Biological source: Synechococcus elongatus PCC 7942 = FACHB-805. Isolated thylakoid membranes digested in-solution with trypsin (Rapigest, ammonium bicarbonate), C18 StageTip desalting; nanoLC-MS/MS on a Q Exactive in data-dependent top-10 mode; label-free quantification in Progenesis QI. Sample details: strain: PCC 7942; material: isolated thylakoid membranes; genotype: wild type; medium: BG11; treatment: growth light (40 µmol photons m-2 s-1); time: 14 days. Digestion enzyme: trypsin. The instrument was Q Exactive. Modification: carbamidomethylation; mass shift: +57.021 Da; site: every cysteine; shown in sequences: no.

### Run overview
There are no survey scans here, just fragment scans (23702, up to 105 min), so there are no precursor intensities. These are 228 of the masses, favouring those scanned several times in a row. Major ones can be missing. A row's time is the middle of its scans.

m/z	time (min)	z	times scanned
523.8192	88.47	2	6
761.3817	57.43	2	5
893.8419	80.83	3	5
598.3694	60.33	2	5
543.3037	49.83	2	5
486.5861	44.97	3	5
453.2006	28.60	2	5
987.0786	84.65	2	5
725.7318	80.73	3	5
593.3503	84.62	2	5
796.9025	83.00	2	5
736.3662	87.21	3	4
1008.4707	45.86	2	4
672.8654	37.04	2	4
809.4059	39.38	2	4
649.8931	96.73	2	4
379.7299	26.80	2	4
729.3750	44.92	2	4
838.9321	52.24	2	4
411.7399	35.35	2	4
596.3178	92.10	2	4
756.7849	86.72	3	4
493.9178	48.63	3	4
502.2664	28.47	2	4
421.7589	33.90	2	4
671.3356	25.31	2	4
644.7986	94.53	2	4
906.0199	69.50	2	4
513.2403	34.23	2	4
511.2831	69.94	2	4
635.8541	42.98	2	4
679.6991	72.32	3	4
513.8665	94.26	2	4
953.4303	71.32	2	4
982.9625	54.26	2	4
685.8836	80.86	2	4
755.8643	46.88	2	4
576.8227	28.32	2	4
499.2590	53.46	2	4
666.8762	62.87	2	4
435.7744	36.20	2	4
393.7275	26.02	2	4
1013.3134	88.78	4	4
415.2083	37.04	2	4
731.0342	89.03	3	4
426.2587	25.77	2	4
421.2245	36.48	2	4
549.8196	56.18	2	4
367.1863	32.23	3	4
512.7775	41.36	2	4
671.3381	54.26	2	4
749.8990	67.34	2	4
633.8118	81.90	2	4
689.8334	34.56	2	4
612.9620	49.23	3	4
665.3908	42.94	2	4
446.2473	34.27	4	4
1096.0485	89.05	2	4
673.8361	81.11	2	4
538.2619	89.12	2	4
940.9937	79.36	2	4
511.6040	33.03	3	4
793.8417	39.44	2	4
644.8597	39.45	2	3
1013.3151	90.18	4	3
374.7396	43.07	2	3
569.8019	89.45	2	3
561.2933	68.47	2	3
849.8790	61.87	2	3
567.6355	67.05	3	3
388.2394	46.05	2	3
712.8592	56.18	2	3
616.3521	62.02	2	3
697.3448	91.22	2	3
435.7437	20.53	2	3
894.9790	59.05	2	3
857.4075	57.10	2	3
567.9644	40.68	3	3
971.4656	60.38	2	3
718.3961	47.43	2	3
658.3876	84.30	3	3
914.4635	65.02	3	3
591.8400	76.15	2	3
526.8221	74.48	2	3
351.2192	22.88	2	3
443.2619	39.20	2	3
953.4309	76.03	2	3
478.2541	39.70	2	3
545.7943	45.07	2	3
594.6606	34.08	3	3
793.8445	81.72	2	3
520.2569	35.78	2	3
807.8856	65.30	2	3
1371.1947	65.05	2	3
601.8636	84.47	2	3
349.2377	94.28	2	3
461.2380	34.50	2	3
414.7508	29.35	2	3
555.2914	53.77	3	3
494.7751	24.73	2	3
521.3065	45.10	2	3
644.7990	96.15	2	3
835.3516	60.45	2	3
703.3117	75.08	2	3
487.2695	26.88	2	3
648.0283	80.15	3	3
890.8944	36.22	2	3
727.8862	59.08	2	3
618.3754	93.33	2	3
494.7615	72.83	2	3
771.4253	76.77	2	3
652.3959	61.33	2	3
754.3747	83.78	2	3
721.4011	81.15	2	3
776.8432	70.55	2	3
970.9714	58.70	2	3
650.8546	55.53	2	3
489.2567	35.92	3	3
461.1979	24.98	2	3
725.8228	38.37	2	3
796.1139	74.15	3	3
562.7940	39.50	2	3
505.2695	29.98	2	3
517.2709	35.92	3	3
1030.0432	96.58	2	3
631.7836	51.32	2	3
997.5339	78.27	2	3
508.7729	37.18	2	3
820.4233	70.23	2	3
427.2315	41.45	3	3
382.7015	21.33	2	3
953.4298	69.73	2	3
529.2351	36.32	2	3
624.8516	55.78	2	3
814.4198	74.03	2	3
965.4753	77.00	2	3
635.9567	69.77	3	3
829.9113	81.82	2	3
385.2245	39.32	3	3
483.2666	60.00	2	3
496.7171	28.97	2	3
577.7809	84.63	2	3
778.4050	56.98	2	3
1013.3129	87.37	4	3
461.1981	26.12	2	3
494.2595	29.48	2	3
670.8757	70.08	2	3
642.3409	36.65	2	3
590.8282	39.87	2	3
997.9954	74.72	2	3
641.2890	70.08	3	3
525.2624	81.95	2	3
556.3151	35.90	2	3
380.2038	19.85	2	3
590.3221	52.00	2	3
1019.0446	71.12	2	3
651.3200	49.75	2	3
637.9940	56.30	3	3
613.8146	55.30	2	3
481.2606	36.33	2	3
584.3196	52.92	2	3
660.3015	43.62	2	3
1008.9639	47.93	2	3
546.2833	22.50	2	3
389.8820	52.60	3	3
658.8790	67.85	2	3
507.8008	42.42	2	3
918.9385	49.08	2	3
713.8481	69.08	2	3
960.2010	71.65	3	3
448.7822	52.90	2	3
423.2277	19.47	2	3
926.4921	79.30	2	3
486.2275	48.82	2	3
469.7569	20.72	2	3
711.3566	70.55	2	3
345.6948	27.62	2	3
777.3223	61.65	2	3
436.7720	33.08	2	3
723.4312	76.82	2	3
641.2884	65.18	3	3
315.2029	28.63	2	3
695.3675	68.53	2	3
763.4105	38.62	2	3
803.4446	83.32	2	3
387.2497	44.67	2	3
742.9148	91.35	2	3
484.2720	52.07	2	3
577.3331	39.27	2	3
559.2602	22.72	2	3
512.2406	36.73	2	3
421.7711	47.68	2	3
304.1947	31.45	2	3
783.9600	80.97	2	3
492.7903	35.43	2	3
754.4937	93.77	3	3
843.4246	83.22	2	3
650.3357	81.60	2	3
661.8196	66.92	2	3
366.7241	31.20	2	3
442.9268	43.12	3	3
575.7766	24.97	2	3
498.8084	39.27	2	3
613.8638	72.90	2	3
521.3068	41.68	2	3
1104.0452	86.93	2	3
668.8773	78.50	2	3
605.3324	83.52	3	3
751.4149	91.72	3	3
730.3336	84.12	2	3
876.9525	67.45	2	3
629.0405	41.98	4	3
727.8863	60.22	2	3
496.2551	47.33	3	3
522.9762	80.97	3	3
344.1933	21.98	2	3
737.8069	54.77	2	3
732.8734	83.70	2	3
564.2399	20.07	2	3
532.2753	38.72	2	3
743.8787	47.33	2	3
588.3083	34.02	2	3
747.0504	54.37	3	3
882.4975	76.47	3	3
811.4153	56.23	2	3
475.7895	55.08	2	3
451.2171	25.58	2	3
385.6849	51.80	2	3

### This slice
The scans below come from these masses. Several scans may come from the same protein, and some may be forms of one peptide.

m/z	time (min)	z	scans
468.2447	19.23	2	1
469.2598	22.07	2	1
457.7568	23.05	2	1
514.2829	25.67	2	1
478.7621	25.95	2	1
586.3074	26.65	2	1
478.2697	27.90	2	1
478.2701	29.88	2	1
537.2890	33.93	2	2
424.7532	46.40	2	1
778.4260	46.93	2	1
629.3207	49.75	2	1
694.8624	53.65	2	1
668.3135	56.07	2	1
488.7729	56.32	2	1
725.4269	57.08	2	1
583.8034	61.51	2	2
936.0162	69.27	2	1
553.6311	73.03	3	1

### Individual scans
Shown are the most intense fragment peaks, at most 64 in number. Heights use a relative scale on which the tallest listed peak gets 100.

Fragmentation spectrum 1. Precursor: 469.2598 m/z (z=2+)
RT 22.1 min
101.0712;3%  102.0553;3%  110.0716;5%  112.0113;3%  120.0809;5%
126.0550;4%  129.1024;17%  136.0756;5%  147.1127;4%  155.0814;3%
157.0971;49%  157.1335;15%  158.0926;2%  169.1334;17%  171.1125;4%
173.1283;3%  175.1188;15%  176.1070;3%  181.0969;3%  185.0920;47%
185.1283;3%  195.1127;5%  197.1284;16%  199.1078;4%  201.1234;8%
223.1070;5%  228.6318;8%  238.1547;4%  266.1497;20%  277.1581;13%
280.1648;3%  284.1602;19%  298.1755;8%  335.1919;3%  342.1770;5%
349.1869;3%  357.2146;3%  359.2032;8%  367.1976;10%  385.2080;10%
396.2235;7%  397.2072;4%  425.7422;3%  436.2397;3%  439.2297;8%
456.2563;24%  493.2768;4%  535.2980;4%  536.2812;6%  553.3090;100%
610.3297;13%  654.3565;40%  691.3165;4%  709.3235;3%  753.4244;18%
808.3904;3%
Top hit: SPVTPPPSR
Conf.: secure
Identified fragments:
y1 175.1188
y3 359.2032
y4 456.2563
y4^2 228.6318
y5 553.3090
y5^2 277.1581
y6 654.3565
y7 753.4244
y8^2 425.7422
b2 185.0920
b3 284.1602
b4 385.2080
y1-NH3 158.0926
y3-NH3 342.1770
y4-NH3 439.2297
y5-H2O 535.2980
y5-NH3 536.2812
b3-H2O 266.1497
b4-H2O 367.1976
a2 157.0971
a4 357.2146
internal PV-CO 169.1334
internal TP-CO 171.1125
internal VT-CO 173.1283
internal TP-H2O 181.0969
internal PP 195.1127
internal PV 197.1284
internal TP 199.1078
internal VT 201.1234
internal PVT-H2O 280.1648
internal PVT 298.1755

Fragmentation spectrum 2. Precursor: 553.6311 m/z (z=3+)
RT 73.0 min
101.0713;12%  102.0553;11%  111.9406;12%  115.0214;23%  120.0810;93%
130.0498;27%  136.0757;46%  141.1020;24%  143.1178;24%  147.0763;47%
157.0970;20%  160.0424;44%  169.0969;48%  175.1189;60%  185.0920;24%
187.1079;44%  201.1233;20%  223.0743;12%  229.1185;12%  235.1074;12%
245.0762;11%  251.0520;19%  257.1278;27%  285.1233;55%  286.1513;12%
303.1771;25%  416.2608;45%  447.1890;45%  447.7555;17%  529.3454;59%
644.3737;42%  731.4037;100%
Top hit: SPLPAYDALSDILQR
Conf.: secure
Identified fragments:
y1 175.1189
y2 303.1771
y3 416.2608
y4 529.3454
y5 644.3737
y6 731.4037
b2 185.0920
y2-NH3 286.1513
a2 157.0970
internal PA-CO 141.1020
internal PA 169.0969
internal LS 201.1233
internal DI 229.1185
internal AY 235.1074
internal PAYD 447.1890
imm Q 101.0713
imm Y 136.0757

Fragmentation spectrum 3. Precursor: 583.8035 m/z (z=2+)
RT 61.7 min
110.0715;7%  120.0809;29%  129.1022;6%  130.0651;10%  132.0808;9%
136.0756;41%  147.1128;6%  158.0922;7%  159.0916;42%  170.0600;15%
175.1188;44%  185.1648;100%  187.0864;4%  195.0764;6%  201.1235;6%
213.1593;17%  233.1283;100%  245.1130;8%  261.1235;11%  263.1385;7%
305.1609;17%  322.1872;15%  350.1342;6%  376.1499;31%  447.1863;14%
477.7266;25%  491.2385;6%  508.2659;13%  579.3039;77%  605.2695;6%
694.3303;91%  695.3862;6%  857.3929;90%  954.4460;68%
Top hit: LVPYDAWFR
Conf.: secure
Identified fragments:
y1 175.1188
y2 322.1872
y3 508.2659
y4 579.3039
y5 694.3303
y6 857.3929
y7 954.4460
y7^2 477.7266
b2 213.1593
y1-NH3 158.0922
y2-NH3 305.1609
y3-NH3 491.2385
a2 185.1648
internal PY-CO 233.1283
internal PY 261.1235
internal YDA 350.1342
internal PYD 376.1499
internal PYDA 447.1863
imm F 120.0809
imm Y 136.0756
imm W 159.0916

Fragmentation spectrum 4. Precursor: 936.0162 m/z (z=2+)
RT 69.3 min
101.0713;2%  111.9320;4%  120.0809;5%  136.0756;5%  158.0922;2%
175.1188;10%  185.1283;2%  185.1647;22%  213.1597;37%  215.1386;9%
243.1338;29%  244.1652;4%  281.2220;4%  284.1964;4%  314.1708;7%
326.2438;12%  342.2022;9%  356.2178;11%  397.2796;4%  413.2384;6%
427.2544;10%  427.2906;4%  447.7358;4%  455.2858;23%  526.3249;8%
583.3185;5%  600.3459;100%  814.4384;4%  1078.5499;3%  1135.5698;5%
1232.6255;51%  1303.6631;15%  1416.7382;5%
Top hit: LVIEIAPGYTVDPSQLR
Conf.: secure
Identified fragments:
y1 175.1188
y5 600.3459
y7 814.4384
y9 1078.5499
y10 1135.5698
y11 1232.6255
y12 1303.6631
y13 1416.7382
b2 213.1597
b3 326.2438
b4 455.2858
y1-NH3 158.0922
y5-NH3 583.3185
a2 185.1647
a4 427.2906
internal IA 185.1283
internal IE-CO 215.1386
internal IE 243.1338
internal EIA 314.1708
internal VIE 342.2022
internal IEI 356.2178
internal IEIA 427.2544
imm Q 101.0713
imm Y 136.0756

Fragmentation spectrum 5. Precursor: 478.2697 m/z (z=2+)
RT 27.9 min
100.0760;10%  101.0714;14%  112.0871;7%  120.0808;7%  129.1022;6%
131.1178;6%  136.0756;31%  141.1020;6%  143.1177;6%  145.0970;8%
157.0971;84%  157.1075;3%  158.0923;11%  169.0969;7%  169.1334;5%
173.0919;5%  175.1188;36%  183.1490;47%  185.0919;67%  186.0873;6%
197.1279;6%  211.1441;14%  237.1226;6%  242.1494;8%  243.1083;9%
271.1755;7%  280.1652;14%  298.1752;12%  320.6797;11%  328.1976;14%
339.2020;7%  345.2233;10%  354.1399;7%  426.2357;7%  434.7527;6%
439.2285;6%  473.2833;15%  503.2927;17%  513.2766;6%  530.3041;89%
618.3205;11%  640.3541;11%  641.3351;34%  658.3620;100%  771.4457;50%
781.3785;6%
Top hit: SPIQGGAGIR
Conf.: secure
Identified fragments:
y1 175.1188
y3 345.2233
y5 473.2833
y6 530.3041
y7 658.3620
y8 771.4457
y9^2 434.7527
b2 185.0919
b3 298.1752
b4 426.2357
y1-H2O 157.1075
y1-NH3 158.0923
y2-NH3 271.1755
y3-NH3 328.1976
y6-NH3 513.2766
y7-NH3 641.3351
b3-H2O 280.1652
a2 157.0971
internal PI-CO 183.1490
internal QG 186.0873
internal PI 211.1441
internal IQ 242.1494
internal QGG 243.1083
internal PIQ 339.2020
imm Q 101.0714
imm R-NH3 112.0871

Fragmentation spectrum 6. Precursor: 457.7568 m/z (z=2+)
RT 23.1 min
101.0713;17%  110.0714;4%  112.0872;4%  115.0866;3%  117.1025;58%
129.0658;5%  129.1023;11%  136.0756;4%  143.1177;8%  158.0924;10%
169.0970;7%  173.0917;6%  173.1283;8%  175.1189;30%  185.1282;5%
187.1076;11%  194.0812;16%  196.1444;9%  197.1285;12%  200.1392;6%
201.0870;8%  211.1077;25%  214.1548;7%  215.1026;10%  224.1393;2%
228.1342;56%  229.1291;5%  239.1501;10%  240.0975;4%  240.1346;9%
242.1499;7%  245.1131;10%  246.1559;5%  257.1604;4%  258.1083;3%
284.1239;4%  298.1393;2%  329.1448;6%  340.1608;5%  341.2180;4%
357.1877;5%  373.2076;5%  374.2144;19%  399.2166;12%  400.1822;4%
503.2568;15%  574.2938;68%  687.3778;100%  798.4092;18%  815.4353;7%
Top hit: VQIAEQAR
Conf.: secure
Identified fragments:
y1 175.1189
y2 246.1559
y3 374.2144
y4 503.2568
y5 574.2938
y6 687.3778
y7 815.4353
b2 228.1342
b3 341.2180
y1-NH3 158.0924
y2-NH3 229.1291
y3-NH3 357.1877
y7-NH3 798.4092
y7-H2O^2 399.2166
b2-NH3 211.1077
a2 200.1392
internal AE-CO 173.0917
internal IA 185.1282
internal AE 201.0870
internal QI-CO 214.1548
internal EQ-H2O 240.0975
internal QI 242.1499
internal EQ 258.1083
internal AEQ 329.1448
internal AEQA 400.1822
imm Q 101.0713
imm R-NH3 112.0872

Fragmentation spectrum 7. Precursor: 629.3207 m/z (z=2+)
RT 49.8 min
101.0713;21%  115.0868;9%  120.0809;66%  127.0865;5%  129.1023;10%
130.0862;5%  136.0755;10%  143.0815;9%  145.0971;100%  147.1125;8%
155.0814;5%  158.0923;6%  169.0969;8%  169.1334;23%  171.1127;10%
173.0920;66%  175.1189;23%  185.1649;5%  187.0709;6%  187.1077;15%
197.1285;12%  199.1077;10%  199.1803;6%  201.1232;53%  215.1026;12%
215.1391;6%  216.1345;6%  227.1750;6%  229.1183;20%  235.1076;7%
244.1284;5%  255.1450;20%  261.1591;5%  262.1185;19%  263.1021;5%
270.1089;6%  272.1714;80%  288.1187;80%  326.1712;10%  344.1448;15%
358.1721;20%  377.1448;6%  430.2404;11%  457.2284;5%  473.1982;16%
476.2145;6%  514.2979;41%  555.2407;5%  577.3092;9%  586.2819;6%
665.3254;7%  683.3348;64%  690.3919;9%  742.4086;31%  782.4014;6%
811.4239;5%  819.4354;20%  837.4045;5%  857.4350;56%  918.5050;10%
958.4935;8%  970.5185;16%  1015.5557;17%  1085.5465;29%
Top hit: TADIDLDLEPR
Conf.: secure
Identified fragments:
y1 175.1189
y2 272.1714
y4 514.2979
y6 742.4086
y8 970.5185
y9 1085.5465
b2 173.0920
b3 288.1187
y1-NH3 158.0923
y2-NH3 255.1450
b2-H2O 155.0814
b3-H2O 270.1089
a2 145.0971
internal AD 187.0709
internal DI-CO 201.1232
internal DI 229.1183
internal DID 344.1448
internal DIDL 457.2284

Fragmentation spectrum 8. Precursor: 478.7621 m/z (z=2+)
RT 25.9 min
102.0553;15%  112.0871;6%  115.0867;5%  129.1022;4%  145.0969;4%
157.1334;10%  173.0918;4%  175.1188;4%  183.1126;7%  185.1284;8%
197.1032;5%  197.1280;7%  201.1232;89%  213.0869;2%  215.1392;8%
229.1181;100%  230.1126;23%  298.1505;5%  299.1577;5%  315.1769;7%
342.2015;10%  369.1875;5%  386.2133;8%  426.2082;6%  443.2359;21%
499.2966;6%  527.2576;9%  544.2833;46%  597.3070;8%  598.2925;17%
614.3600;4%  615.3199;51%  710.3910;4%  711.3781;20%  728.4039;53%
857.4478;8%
Top hit: VELATGRPN
Conf.: secure
Identified fragments:
y2 230.1126
y3 386.2133
y4 443.2359
y5 544.2833
y6 615.3199
y7 728.4039
y8 857.4478
b2 229.1181
b3 342.2015
y2-NH3 213.0869
y3-NH3 369.1875
y4-NH3 426.2082
y5-NH3 527.2576
y6-H2O 597.3070
y6-NH3 598.2925
y6-H2O^2 299.1577
y7-NH3 711.3781
a2 201.1232
internal AT-CO 145.0969
internal LA-CO 157.1334
internal AT 173.0918
internal LA 185.1284
internal TGR 315.1769
imm E 102.0553
imm R-NH3 112.0871

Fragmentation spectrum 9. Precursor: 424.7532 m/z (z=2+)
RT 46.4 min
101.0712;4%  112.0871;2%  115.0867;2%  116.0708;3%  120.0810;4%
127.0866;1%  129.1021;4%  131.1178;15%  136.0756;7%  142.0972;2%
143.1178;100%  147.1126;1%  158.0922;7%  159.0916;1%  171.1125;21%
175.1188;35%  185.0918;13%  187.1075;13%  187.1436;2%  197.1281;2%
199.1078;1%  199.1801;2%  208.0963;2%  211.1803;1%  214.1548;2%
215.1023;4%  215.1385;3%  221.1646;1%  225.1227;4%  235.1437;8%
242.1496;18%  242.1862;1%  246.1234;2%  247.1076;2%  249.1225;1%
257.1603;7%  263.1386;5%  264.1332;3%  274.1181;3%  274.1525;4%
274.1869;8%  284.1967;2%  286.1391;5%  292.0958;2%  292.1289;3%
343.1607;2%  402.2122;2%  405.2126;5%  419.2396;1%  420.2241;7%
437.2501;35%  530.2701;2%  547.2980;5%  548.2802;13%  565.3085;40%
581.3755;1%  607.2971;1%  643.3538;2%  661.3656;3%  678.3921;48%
Top hit: GILQYVR
Conf.: secure
Identified fragments:
y1 175.1188
y2 274.1869
y3 437.2501
y4 565.3085
y5 678.3921
b2 171.1125
b3 284.1967
y1-NH3 158.0922
y2-NH3 257.1603
y3-H2O 419.2396
y3-NH3 420.2241
y4-H2O 547.2980
y4-NH3 548.2802
y5-NH3 661.3656
a2 143.1178
internal LQ-CO 214.1548
internal YV-CO 235.1437
internal LQ 242.1496
internal YV 263.1386
internal QY-CO 264.1332
internal QY 292.1289
internal LQY 405.2126
imm Q 101.0712
imm R-NH3 112.0871
imm Y 136.0756

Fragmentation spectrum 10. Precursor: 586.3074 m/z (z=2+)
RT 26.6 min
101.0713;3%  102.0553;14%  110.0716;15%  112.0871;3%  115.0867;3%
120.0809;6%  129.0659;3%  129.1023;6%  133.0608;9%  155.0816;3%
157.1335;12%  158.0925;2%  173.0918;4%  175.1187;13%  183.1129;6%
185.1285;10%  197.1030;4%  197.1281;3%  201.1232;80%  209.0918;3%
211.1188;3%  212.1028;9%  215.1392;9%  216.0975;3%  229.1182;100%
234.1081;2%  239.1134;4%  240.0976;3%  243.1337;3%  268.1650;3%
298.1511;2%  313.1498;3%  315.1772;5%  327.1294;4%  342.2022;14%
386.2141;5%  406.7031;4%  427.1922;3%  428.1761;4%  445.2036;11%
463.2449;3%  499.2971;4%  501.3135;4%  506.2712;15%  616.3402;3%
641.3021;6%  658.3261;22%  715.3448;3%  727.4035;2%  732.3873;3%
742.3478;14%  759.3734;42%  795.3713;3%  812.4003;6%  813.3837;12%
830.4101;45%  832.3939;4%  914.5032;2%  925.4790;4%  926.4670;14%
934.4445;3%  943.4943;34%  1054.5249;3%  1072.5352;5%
Against scan 8, this peptide measures about 215.09 Da heavier. Recurring here: that scan's b2 and b3. Shifted by that mass: that scan's y2 to 445.2036 (y4 here), y4 to 658.3261 (y6 here), y5 to 759.3734 (y7 here), y6 to 830.4101 (y8 here), y7 to 943.4943 (y9 here).
Top hit: VELATGRPNTN
Conf.: secure
Identified fragments:
y1 133.0608
y2 234.1081
y4 445.2036
y6 658.3261
y7 759.3734
y8 830.4101
y9 943.4943
y10 1072.5352
b2 229.1182
b3 342.2022
b7 727.4035
y2-H2O 216.0975
y4-H2O 427.1922
y4-NH3 428.1761
y6-NH3 641.3021
y7-NH3 742.3478
y8-H2O 812.4003
y8-NH3 813.3837
y8-H2O^2 406.7031
y9-H2O 925.4790
y9-NH3 926.4670
y9-H2O^2 463.2449
y10-H2O 1054.5249
a2 201.1232
internal AT-H2O 155.0816
internal LA-CO 157.1335
internal AT 173.0918
internal LA 185.1285
internal PN 212.1028
internal EL-CO 215.1392
internal EL 243.1337
internal PNT 313.1498
internal TGR 315.1772
internal ATGR 386.2141
imm E 102.0553
imm R-NH3 112.0871

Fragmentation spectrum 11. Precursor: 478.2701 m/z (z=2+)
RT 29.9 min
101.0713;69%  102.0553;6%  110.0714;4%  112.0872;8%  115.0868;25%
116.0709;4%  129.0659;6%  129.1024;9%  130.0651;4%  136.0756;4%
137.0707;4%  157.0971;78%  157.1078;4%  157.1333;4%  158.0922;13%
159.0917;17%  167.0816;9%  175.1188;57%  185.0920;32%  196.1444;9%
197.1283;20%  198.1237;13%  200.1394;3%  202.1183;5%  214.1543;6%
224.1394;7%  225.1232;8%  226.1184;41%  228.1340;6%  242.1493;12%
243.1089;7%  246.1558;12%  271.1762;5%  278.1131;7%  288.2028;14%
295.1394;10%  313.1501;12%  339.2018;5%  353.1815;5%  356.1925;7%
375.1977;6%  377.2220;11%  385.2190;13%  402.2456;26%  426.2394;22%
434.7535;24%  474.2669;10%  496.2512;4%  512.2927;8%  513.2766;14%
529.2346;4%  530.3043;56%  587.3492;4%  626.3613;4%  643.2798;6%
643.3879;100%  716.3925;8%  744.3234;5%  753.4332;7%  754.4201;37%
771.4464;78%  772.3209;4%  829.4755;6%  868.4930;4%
Top hit: SPQIGGAGIR
Conf.: favoured
Identified fragments:
y1 175.1188
y2 288.2028
y6 530.3043
y7 643.3879
y8 771.4464
y9 868.4930
y9^2 434.7535
b2 185.0920
b3 313.1501
y1-H2O 157.1078
y1-NH3 158.0922
y2-NH3 271.1762
y6-NH3 513.2766
y7-NH3 626.3613
y8-NH3 754.4201
b2-H2O 167.0816
b3-H2O 295.1394
a2 157.0971
internal GA 129.0659
internal PQ-CO 198.1237
internal QI-CO 214.1543
internal PQ 226.1184
internal IGG 228.1340
internal QI 242.1493
internal GGAG 243.1089
internal PQI 339.2018
internal QIGG 356.1925
imm Q 101.0713
imm R-NH3 112.0872

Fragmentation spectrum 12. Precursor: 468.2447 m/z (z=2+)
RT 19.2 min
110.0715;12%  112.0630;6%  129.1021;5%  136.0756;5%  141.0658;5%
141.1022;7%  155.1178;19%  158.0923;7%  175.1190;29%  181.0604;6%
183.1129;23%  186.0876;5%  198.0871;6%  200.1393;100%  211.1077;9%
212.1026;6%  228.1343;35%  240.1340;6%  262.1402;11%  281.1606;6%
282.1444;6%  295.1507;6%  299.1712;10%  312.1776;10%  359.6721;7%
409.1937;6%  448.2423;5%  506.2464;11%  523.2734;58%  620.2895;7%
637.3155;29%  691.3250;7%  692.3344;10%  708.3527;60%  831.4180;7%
Top hit: NLANPNHR
Conf.: secure
Identified fragments:
y1 175.1190
y2 312.1776
y4 523.2734
y4^2 262.1402
y5 637.3155
y6 708.3527
b2 228.1343
b3 299.1712
y1-NH3 158.0923
y2-NH3 295.1507
y3-NH3 409.1937
y4-NH3 506.2464
y5-NH3 620.2895
y6-NH3 691.3250
b2-NH3 211.1077
b3-H2O 281.1606
b3-NH3 282.1444
a2 200.1393
internal AN 186.0876
internal NP 212.1026
imm H 110.0715

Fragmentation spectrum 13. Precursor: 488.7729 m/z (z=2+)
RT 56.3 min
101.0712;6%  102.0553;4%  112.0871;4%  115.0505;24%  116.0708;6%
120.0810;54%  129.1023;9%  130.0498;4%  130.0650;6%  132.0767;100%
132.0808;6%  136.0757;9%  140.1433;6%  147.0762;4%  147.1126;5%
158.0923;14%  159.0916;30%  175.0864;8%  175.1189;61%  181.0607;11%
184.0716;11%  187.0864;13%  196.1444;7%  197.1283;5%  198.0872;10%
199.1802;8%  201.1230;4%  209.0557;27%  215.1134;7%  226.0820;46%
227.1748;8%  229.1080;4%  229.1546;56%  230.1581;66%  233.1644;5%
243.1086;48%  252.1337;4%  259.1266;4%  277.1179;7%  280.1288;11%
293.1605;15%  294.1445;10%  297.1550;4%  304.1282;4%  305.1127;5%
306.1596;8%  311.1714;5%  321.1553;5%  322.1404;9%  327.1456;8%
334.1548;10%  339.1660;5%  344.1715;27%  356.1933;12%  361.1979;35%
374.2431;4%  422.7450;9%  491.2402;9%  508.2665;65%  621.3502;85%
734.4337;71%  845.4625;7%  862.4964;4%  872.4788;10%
Top hit: NQLLFWR
Conf.: secure
Identified fragments:
y1 175.1189
y2 361.1979
y3 508.2665
y4 621.3502
y5 734.4337
y6 862.4964
b2 243.1086
b3 356.1933
y1-NH3 158.0923
y2-NH3 344.1715
y3-NH3 491.2402
y6-NH3 845.4625
b2-NH3 226.0820
b3-NH3 339.1660
a2 215.1134
internal LL-CO 199.1802
internal LL 227.1748
internal FW-CO 306.1596
internal FW 334.1548
internal LLF 374.2431
imm Q 101.0712
imm R-NH3 112.0871
imm F 120.0810
imm W 159.0916

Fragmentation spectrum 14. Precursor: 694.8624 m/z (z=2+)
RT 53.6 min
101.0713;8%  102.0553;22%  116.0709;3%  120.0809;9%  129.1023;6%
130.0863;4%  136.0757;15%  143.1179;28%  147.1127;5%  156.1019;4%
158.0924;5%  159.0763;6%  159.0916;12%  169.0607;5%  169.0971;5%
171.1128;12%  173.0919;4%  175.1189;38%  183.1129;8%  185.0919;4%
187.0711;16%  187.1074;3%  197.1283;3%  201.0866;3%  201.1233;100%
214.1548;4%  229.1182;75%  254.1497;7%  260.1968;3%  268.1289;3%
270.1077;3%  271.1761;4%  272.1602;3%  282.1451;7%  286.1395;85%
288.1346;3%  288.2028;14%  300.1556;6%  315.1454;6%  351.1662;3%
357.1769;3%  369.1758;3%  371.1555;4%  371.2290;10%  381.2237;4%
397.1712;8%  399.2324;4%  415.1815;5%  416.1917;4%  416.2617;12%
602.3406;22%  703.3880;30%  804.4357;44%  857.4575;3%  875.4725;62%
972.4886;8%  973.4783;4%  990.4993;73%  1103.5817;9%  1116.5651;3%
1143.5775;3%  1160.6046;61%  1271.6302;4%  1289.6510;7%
Top hit: VEGLDATTWQIR
Conf.: secure
Identified fragments:
y1 175.1189
y2 288.2028
y3 416.2617
y4 602.3406
y5 703.3880
y6 804.4357
y7 875.4725
y8 990.4993
y9 1103.5817
y10 1160.6046
y11 1289.6510
b2 229.1182
b3 286.1395
y1-NH3 158.0924
y2-NH3 271.1761
y3-NH3 399.2324
y7-H2O 857.4575
y8-H2O 972.4886
y10-NH3 1143.5775
y11-H2O 1271.6302
b3-H2O 268.1289
a2 201.1233
internal GL-CO 143.1179
internal EG-CO 159.0763
internal EG-H2O 169.0607
internal GL 171.1128
internal AT 173.0919
internal EG 187.0711
internal EGL-H2O 282.1451
internal TW 288.1346
internal EGL 300.1556
internal WQ 315.1454
internal GLDA 357.1769
internal EGLD 415.1815
internal TWQ 416.1917
imm Q 101.0713
imm E 102.0553
imm W 159.0916

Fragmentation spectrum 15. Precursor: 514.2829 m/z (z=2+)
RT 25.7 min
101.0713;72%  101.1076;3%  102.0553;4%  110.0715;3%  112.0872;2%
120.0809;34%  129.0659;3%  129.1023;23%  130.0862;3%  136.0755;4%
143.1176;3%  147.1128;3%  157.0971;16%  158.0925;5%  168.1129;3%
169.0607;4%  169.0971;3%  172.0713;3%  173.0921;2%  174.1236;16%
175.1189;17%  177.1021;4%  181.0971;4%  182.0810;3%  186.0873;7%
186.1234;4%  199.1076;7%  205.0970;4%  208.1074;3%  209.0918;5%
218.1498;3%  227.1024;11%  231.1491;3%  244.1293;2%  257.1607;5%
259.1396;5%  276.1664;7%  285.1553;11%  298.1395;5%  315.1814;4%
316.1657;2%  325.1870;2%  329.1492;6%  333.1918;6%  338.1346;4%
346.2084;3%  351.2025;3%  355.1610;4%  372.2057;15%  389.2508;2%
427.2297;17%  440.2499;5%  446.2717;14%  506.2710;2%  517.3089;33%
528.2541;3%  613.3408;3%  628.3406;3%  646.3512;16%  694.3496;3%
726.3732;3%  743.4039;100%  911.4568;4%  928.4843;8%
Top hit: VGQPEAGITR
Conf.: secure
Identified fragments:
y1 175.1189
y2 276.1664
y3 389.2508
y4 446.2717
y5 517.3089
y6 646.3512
y7 743.4039
y7^2 372.2057
y9 928.4843
b2 157.0971
b3 285.1553
y1-NH3 158.0925
y2-NH3 259.1396
y6-H2O 628.3406
y7-NH3 726.3732
y8-H2O^2 427.2297
y9-NH3 911.4568
a2 129.1023
a3 257.1607
internal AG 129.0659
internal GQ 186.0873
internal PE-CO 199.1076
internal PE-H2O 209.0918
internal PE 227.1024
internal PEA 298.1395
internal QPE 355.1610
imm Q 101.0713
imm E 102.0553
imm R-NH3 112.0872

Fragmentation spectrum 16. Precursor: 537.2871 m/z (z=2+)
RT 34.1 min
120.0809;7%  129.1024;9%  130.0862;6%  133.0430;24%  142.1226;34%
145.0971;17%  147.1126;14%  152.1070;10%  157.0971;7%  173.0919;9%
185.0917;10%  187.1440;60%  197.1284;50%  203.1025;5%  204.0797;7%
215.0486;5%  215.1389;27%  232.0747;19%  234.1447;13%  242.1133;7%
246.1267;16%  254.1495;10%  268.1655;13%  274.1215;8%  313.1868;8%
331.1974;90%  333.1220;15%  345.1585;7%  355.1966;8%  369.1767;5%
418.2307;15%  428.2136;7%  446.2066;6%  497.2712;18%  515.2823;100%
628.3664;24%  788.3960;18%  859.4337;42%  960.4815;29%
Top hit: ITACLPSPSK
Conf.: secure
Identified fragments:
y1 147.1126
y2 234.1447
y3 331.1974
y4 418.2307
y5 515.2823
y6 628.3664
y7 788.3960
y8 859.4337
y9 960.4815
b2 215.1389
b4 446.2066
y1-H2O 129.1024
y1-NH3 130.0862
y3-H2O 313.1868
y5-H2O 497.2712
b2-H2O 197.1284
b3-H2O 268.1655
a2 187.1440
internal TA-CO 145.0971
internal PS-CO 157.0971
internal TA 173.0919
internal PS 185.0917
internal AC-CO 204.0797
internal AC 232.0747
internal CL-CO 246.1267
internal CL 274.1215
internal TAC 333.1220
internal ACL 345.1585
internal PSPS 369.1767
imm C(cam) 133.0430

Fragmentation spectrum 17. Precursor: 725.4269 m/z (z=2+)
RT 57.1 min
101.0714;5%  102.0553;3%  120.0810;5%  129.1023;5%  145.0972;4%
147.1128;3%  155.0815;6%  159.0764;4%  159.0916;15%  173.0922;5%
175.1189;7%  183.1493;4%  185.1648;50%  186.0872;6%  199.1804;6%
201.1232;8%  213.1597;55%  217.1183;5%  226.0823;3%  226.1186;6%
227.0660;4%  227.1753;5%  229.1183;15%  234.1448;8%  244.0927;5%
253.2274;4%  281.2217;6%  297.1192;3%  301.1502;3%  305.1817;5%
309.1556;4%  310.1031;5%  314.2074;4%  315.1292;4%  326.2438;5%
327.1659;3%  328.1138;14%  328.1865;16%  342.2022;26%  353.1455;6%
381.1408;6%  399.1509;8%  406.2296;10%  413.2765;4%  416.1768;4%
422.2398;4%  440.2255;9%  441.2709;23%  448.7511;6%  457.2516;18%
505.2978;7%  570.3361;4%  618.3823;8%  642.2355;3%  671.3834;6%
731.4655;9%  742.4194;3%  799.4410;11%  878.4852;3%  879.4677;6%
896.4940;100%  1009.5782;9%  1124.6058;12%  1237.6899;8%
Top hit: IVIDLPGATLPANR
Conf.: secure
Identified fragments:
y1 175.1189
y4 457.2516
y5 570.3361
y6 671.3834
y7 742.4194
y8 799.4410
y9 896.4940
y9^2 448.7511
y10 1009.5782
y10^2 505.2978
y11 1124.6058
y12 1237.6899
b2 213.1597
b3 326.2438
b4 441.2709
y4-NH3 440.2255
y9-H2O 878.4852
y9-NH3 879.4677
a2 185.1648
a4 413.2765
internal AT-CO 145.0972
internal PG 155.0815
internal AT 173.0922
internal AN 186.0872
internal ID-CO 201.1232
internal PGA 226.1186
internal ID 229.1183
internal PGAT 327.1659
internal VID 328.1865
internal IDL 342.2022

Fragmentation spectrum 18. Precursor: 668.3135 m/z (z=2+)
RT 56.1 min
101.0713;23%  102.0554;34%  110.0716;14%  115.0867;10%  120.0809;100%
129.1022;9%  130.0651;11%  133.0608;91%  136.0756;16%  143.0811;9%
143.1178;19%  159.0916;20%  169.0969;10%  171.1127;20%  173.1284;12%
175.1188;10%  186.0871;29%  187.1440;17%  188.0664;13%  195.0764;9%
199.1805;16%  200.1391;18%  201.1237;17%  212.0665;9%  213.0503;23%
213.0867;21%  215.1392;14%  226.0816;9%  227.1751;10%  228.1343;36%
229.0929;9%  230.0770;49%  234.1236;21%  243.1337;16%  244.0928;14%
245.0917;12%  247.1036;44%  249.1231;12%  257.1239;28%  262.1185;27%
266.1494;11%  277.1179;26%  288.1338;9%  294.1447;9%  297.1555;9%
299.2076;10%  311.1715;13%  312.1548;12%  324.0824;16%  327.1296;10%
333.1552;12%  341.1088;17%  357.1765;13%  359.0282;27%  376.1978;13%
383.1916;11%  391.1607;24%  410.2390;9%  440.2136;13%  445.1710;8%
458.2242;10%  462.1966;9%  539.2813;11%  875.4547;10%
Top hit: not identified

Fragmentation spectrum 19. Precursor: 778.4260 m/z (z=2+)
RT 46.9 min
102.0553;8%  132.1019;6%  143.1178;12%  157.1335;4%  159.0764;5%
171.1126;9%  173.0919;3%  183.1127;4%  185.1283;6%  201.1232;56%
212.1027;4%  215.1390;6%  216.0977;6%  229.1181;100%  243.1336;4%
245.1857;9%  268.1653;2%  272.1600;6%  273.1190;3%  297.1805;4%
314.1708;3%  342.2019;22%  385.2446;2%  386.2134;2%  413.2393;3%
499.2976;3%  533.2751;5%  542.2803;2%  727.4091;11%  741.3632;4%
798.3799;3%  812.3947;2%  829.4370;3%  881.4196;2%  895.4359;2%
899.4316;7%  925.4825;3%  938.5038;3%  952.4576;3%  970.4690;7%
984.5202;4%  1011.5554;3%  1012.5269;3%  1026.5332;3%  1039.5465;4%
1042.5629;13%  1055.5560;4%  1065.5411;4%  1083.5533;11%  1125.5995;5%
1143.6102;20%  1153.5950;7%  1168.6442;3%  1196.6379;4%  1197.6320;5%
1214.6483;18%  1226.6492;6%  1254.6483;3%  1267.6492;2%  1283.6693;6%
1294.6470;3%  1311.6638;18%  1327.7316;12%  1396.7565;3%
Compared with scan 10, this peptide measures about 384.24 Da heavier. Recurring here: scan 10's b2, b3 and b7. Moved by the same mass: that scan's y4 to 829.4370 (y8 here), y6 to 1042.5629 (y10 here), y7 to 1143.6102 (y11 here), y8 to 1214.6483 (y12 here), y9 to 1327.7316 (y13 here).
Top hit: VELATGRPNTNTGLL
Conf.: secure
Identified fragments:
y1 132.1019
y2 245.1857
y8 829.4370
y10 1042.5629
y11 1143.6102
y12 1214.6483
y13 1327.7316
b2 229.1181
b3 342.2019
b4 413.2393
b7 727.4091
b9 938.5038
b10 1039.5465
b11 1153.5950
b12 1254.6483
b13 1311.6638
y4-H2O 385.2446
y11-H2O 1125.5995
y12-H2O 1196.6379
y12-NH3 1197.6320
b13-NH3 1294.6470
a2 201.1232
a10 1011.5554
a12 1226.6492
a13 1283.6693
internal GL-CO 143.1178
internal LA-CO 157.1335
internal TG 159.0764
internal GL 171.1126
internal AT 173.0919
internal LA 185.1283
internal PN 212.1027
internal EL-CO 215.1390
internal NT 216.0977
internal EL 243.1336
internal TGL 272.1600
internal NTG 273.1190
internal ELA 314.1708
internal ATGR 386.2134
imm E 102.0553

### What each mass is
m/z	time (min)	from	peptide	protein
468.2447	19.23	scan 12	NLANPNHR	N-acetylmuramoyl-L-alanine amidase (Q31KM9)
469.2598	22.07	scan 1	SPVTPPPSR	N-acetylmuramoyl-L-alanine amidase (Q31KM9)
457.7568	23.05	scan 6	VQIAEQAR	N-acetylmuramoyl-L-alanine amidase (Q31KM9)
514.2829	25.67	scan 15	VGQPEAGITR	N-acetylmuramoyl-L-alanine amidase (Q31KM9)
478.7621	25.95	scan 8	VELATGRPN	apcC
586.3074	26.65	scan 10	VELATGRPNTN	apcC
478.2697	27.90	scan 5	SPIQGGAGIR	N-acetylmuramoyl-L-alanine amidase (Q31KM9)
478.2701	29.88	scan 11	SPQIGGAGIR (uncertain)	-
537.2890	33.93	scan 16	ITACLPSPSK	apcC
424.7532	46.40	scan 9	GILQYVR	N-acetylmuramoyl-L-alanine amidase (Q31KM9)
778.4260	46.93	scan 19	VELATGRPNTNTGLL	apcC
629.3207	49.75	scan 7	TADIDLDLEPR	N-acetylmuramoyl-L-alanine amidase (Q31KM9)
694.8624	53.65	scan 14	VEGLDATTWQIR	N-acetylmuramoyl-L-alanine amidase (Q31KM9)
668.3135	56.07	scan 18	not assigned	-
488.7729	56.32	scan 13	NQLLFWR	N-acetylmuramoyl-L-alanine amidase (Q31KM9)
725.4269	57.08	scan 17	IVIDLPGATLPANR	N-acetylmuramoyl-L-alanine amidase (Q31KM9)
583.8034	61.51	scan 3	LVPYDAWFR	apcC
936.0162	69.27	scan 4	LVIEIAPGYTVDPSQLR	N-acetylmuramoyl-L-alanine amidase (Q31KM9)
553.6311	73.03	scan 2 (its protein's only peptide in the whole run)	SPLPAYDALSDILQR	Multiple sugar transport system substrate-binding protein (Q31PN9) (rests on one peptide)

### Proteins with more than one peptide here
- Scans 1, 4, 5, 6, 7, 9, 12, 13, 14, 15 and 17: 11 peptides of N-acetylmuramoyl-L-alanine amidase (Synpcc7942_2360, Q31KM9). These scans cover residues 26-32, 61-84, 88-126, 143-151, 216-234, 319-326 and 336-342 of its 344 residues.
- Scans 3, 8, 10, 16 and 19: 5 peptides of Phycobilisome 7.8 kDa linker polypeptide, allophycocyanin-associated, core (apcC, P06114). These scans cover residues 6-15, 30-38 and 53-67 of its 67 residues.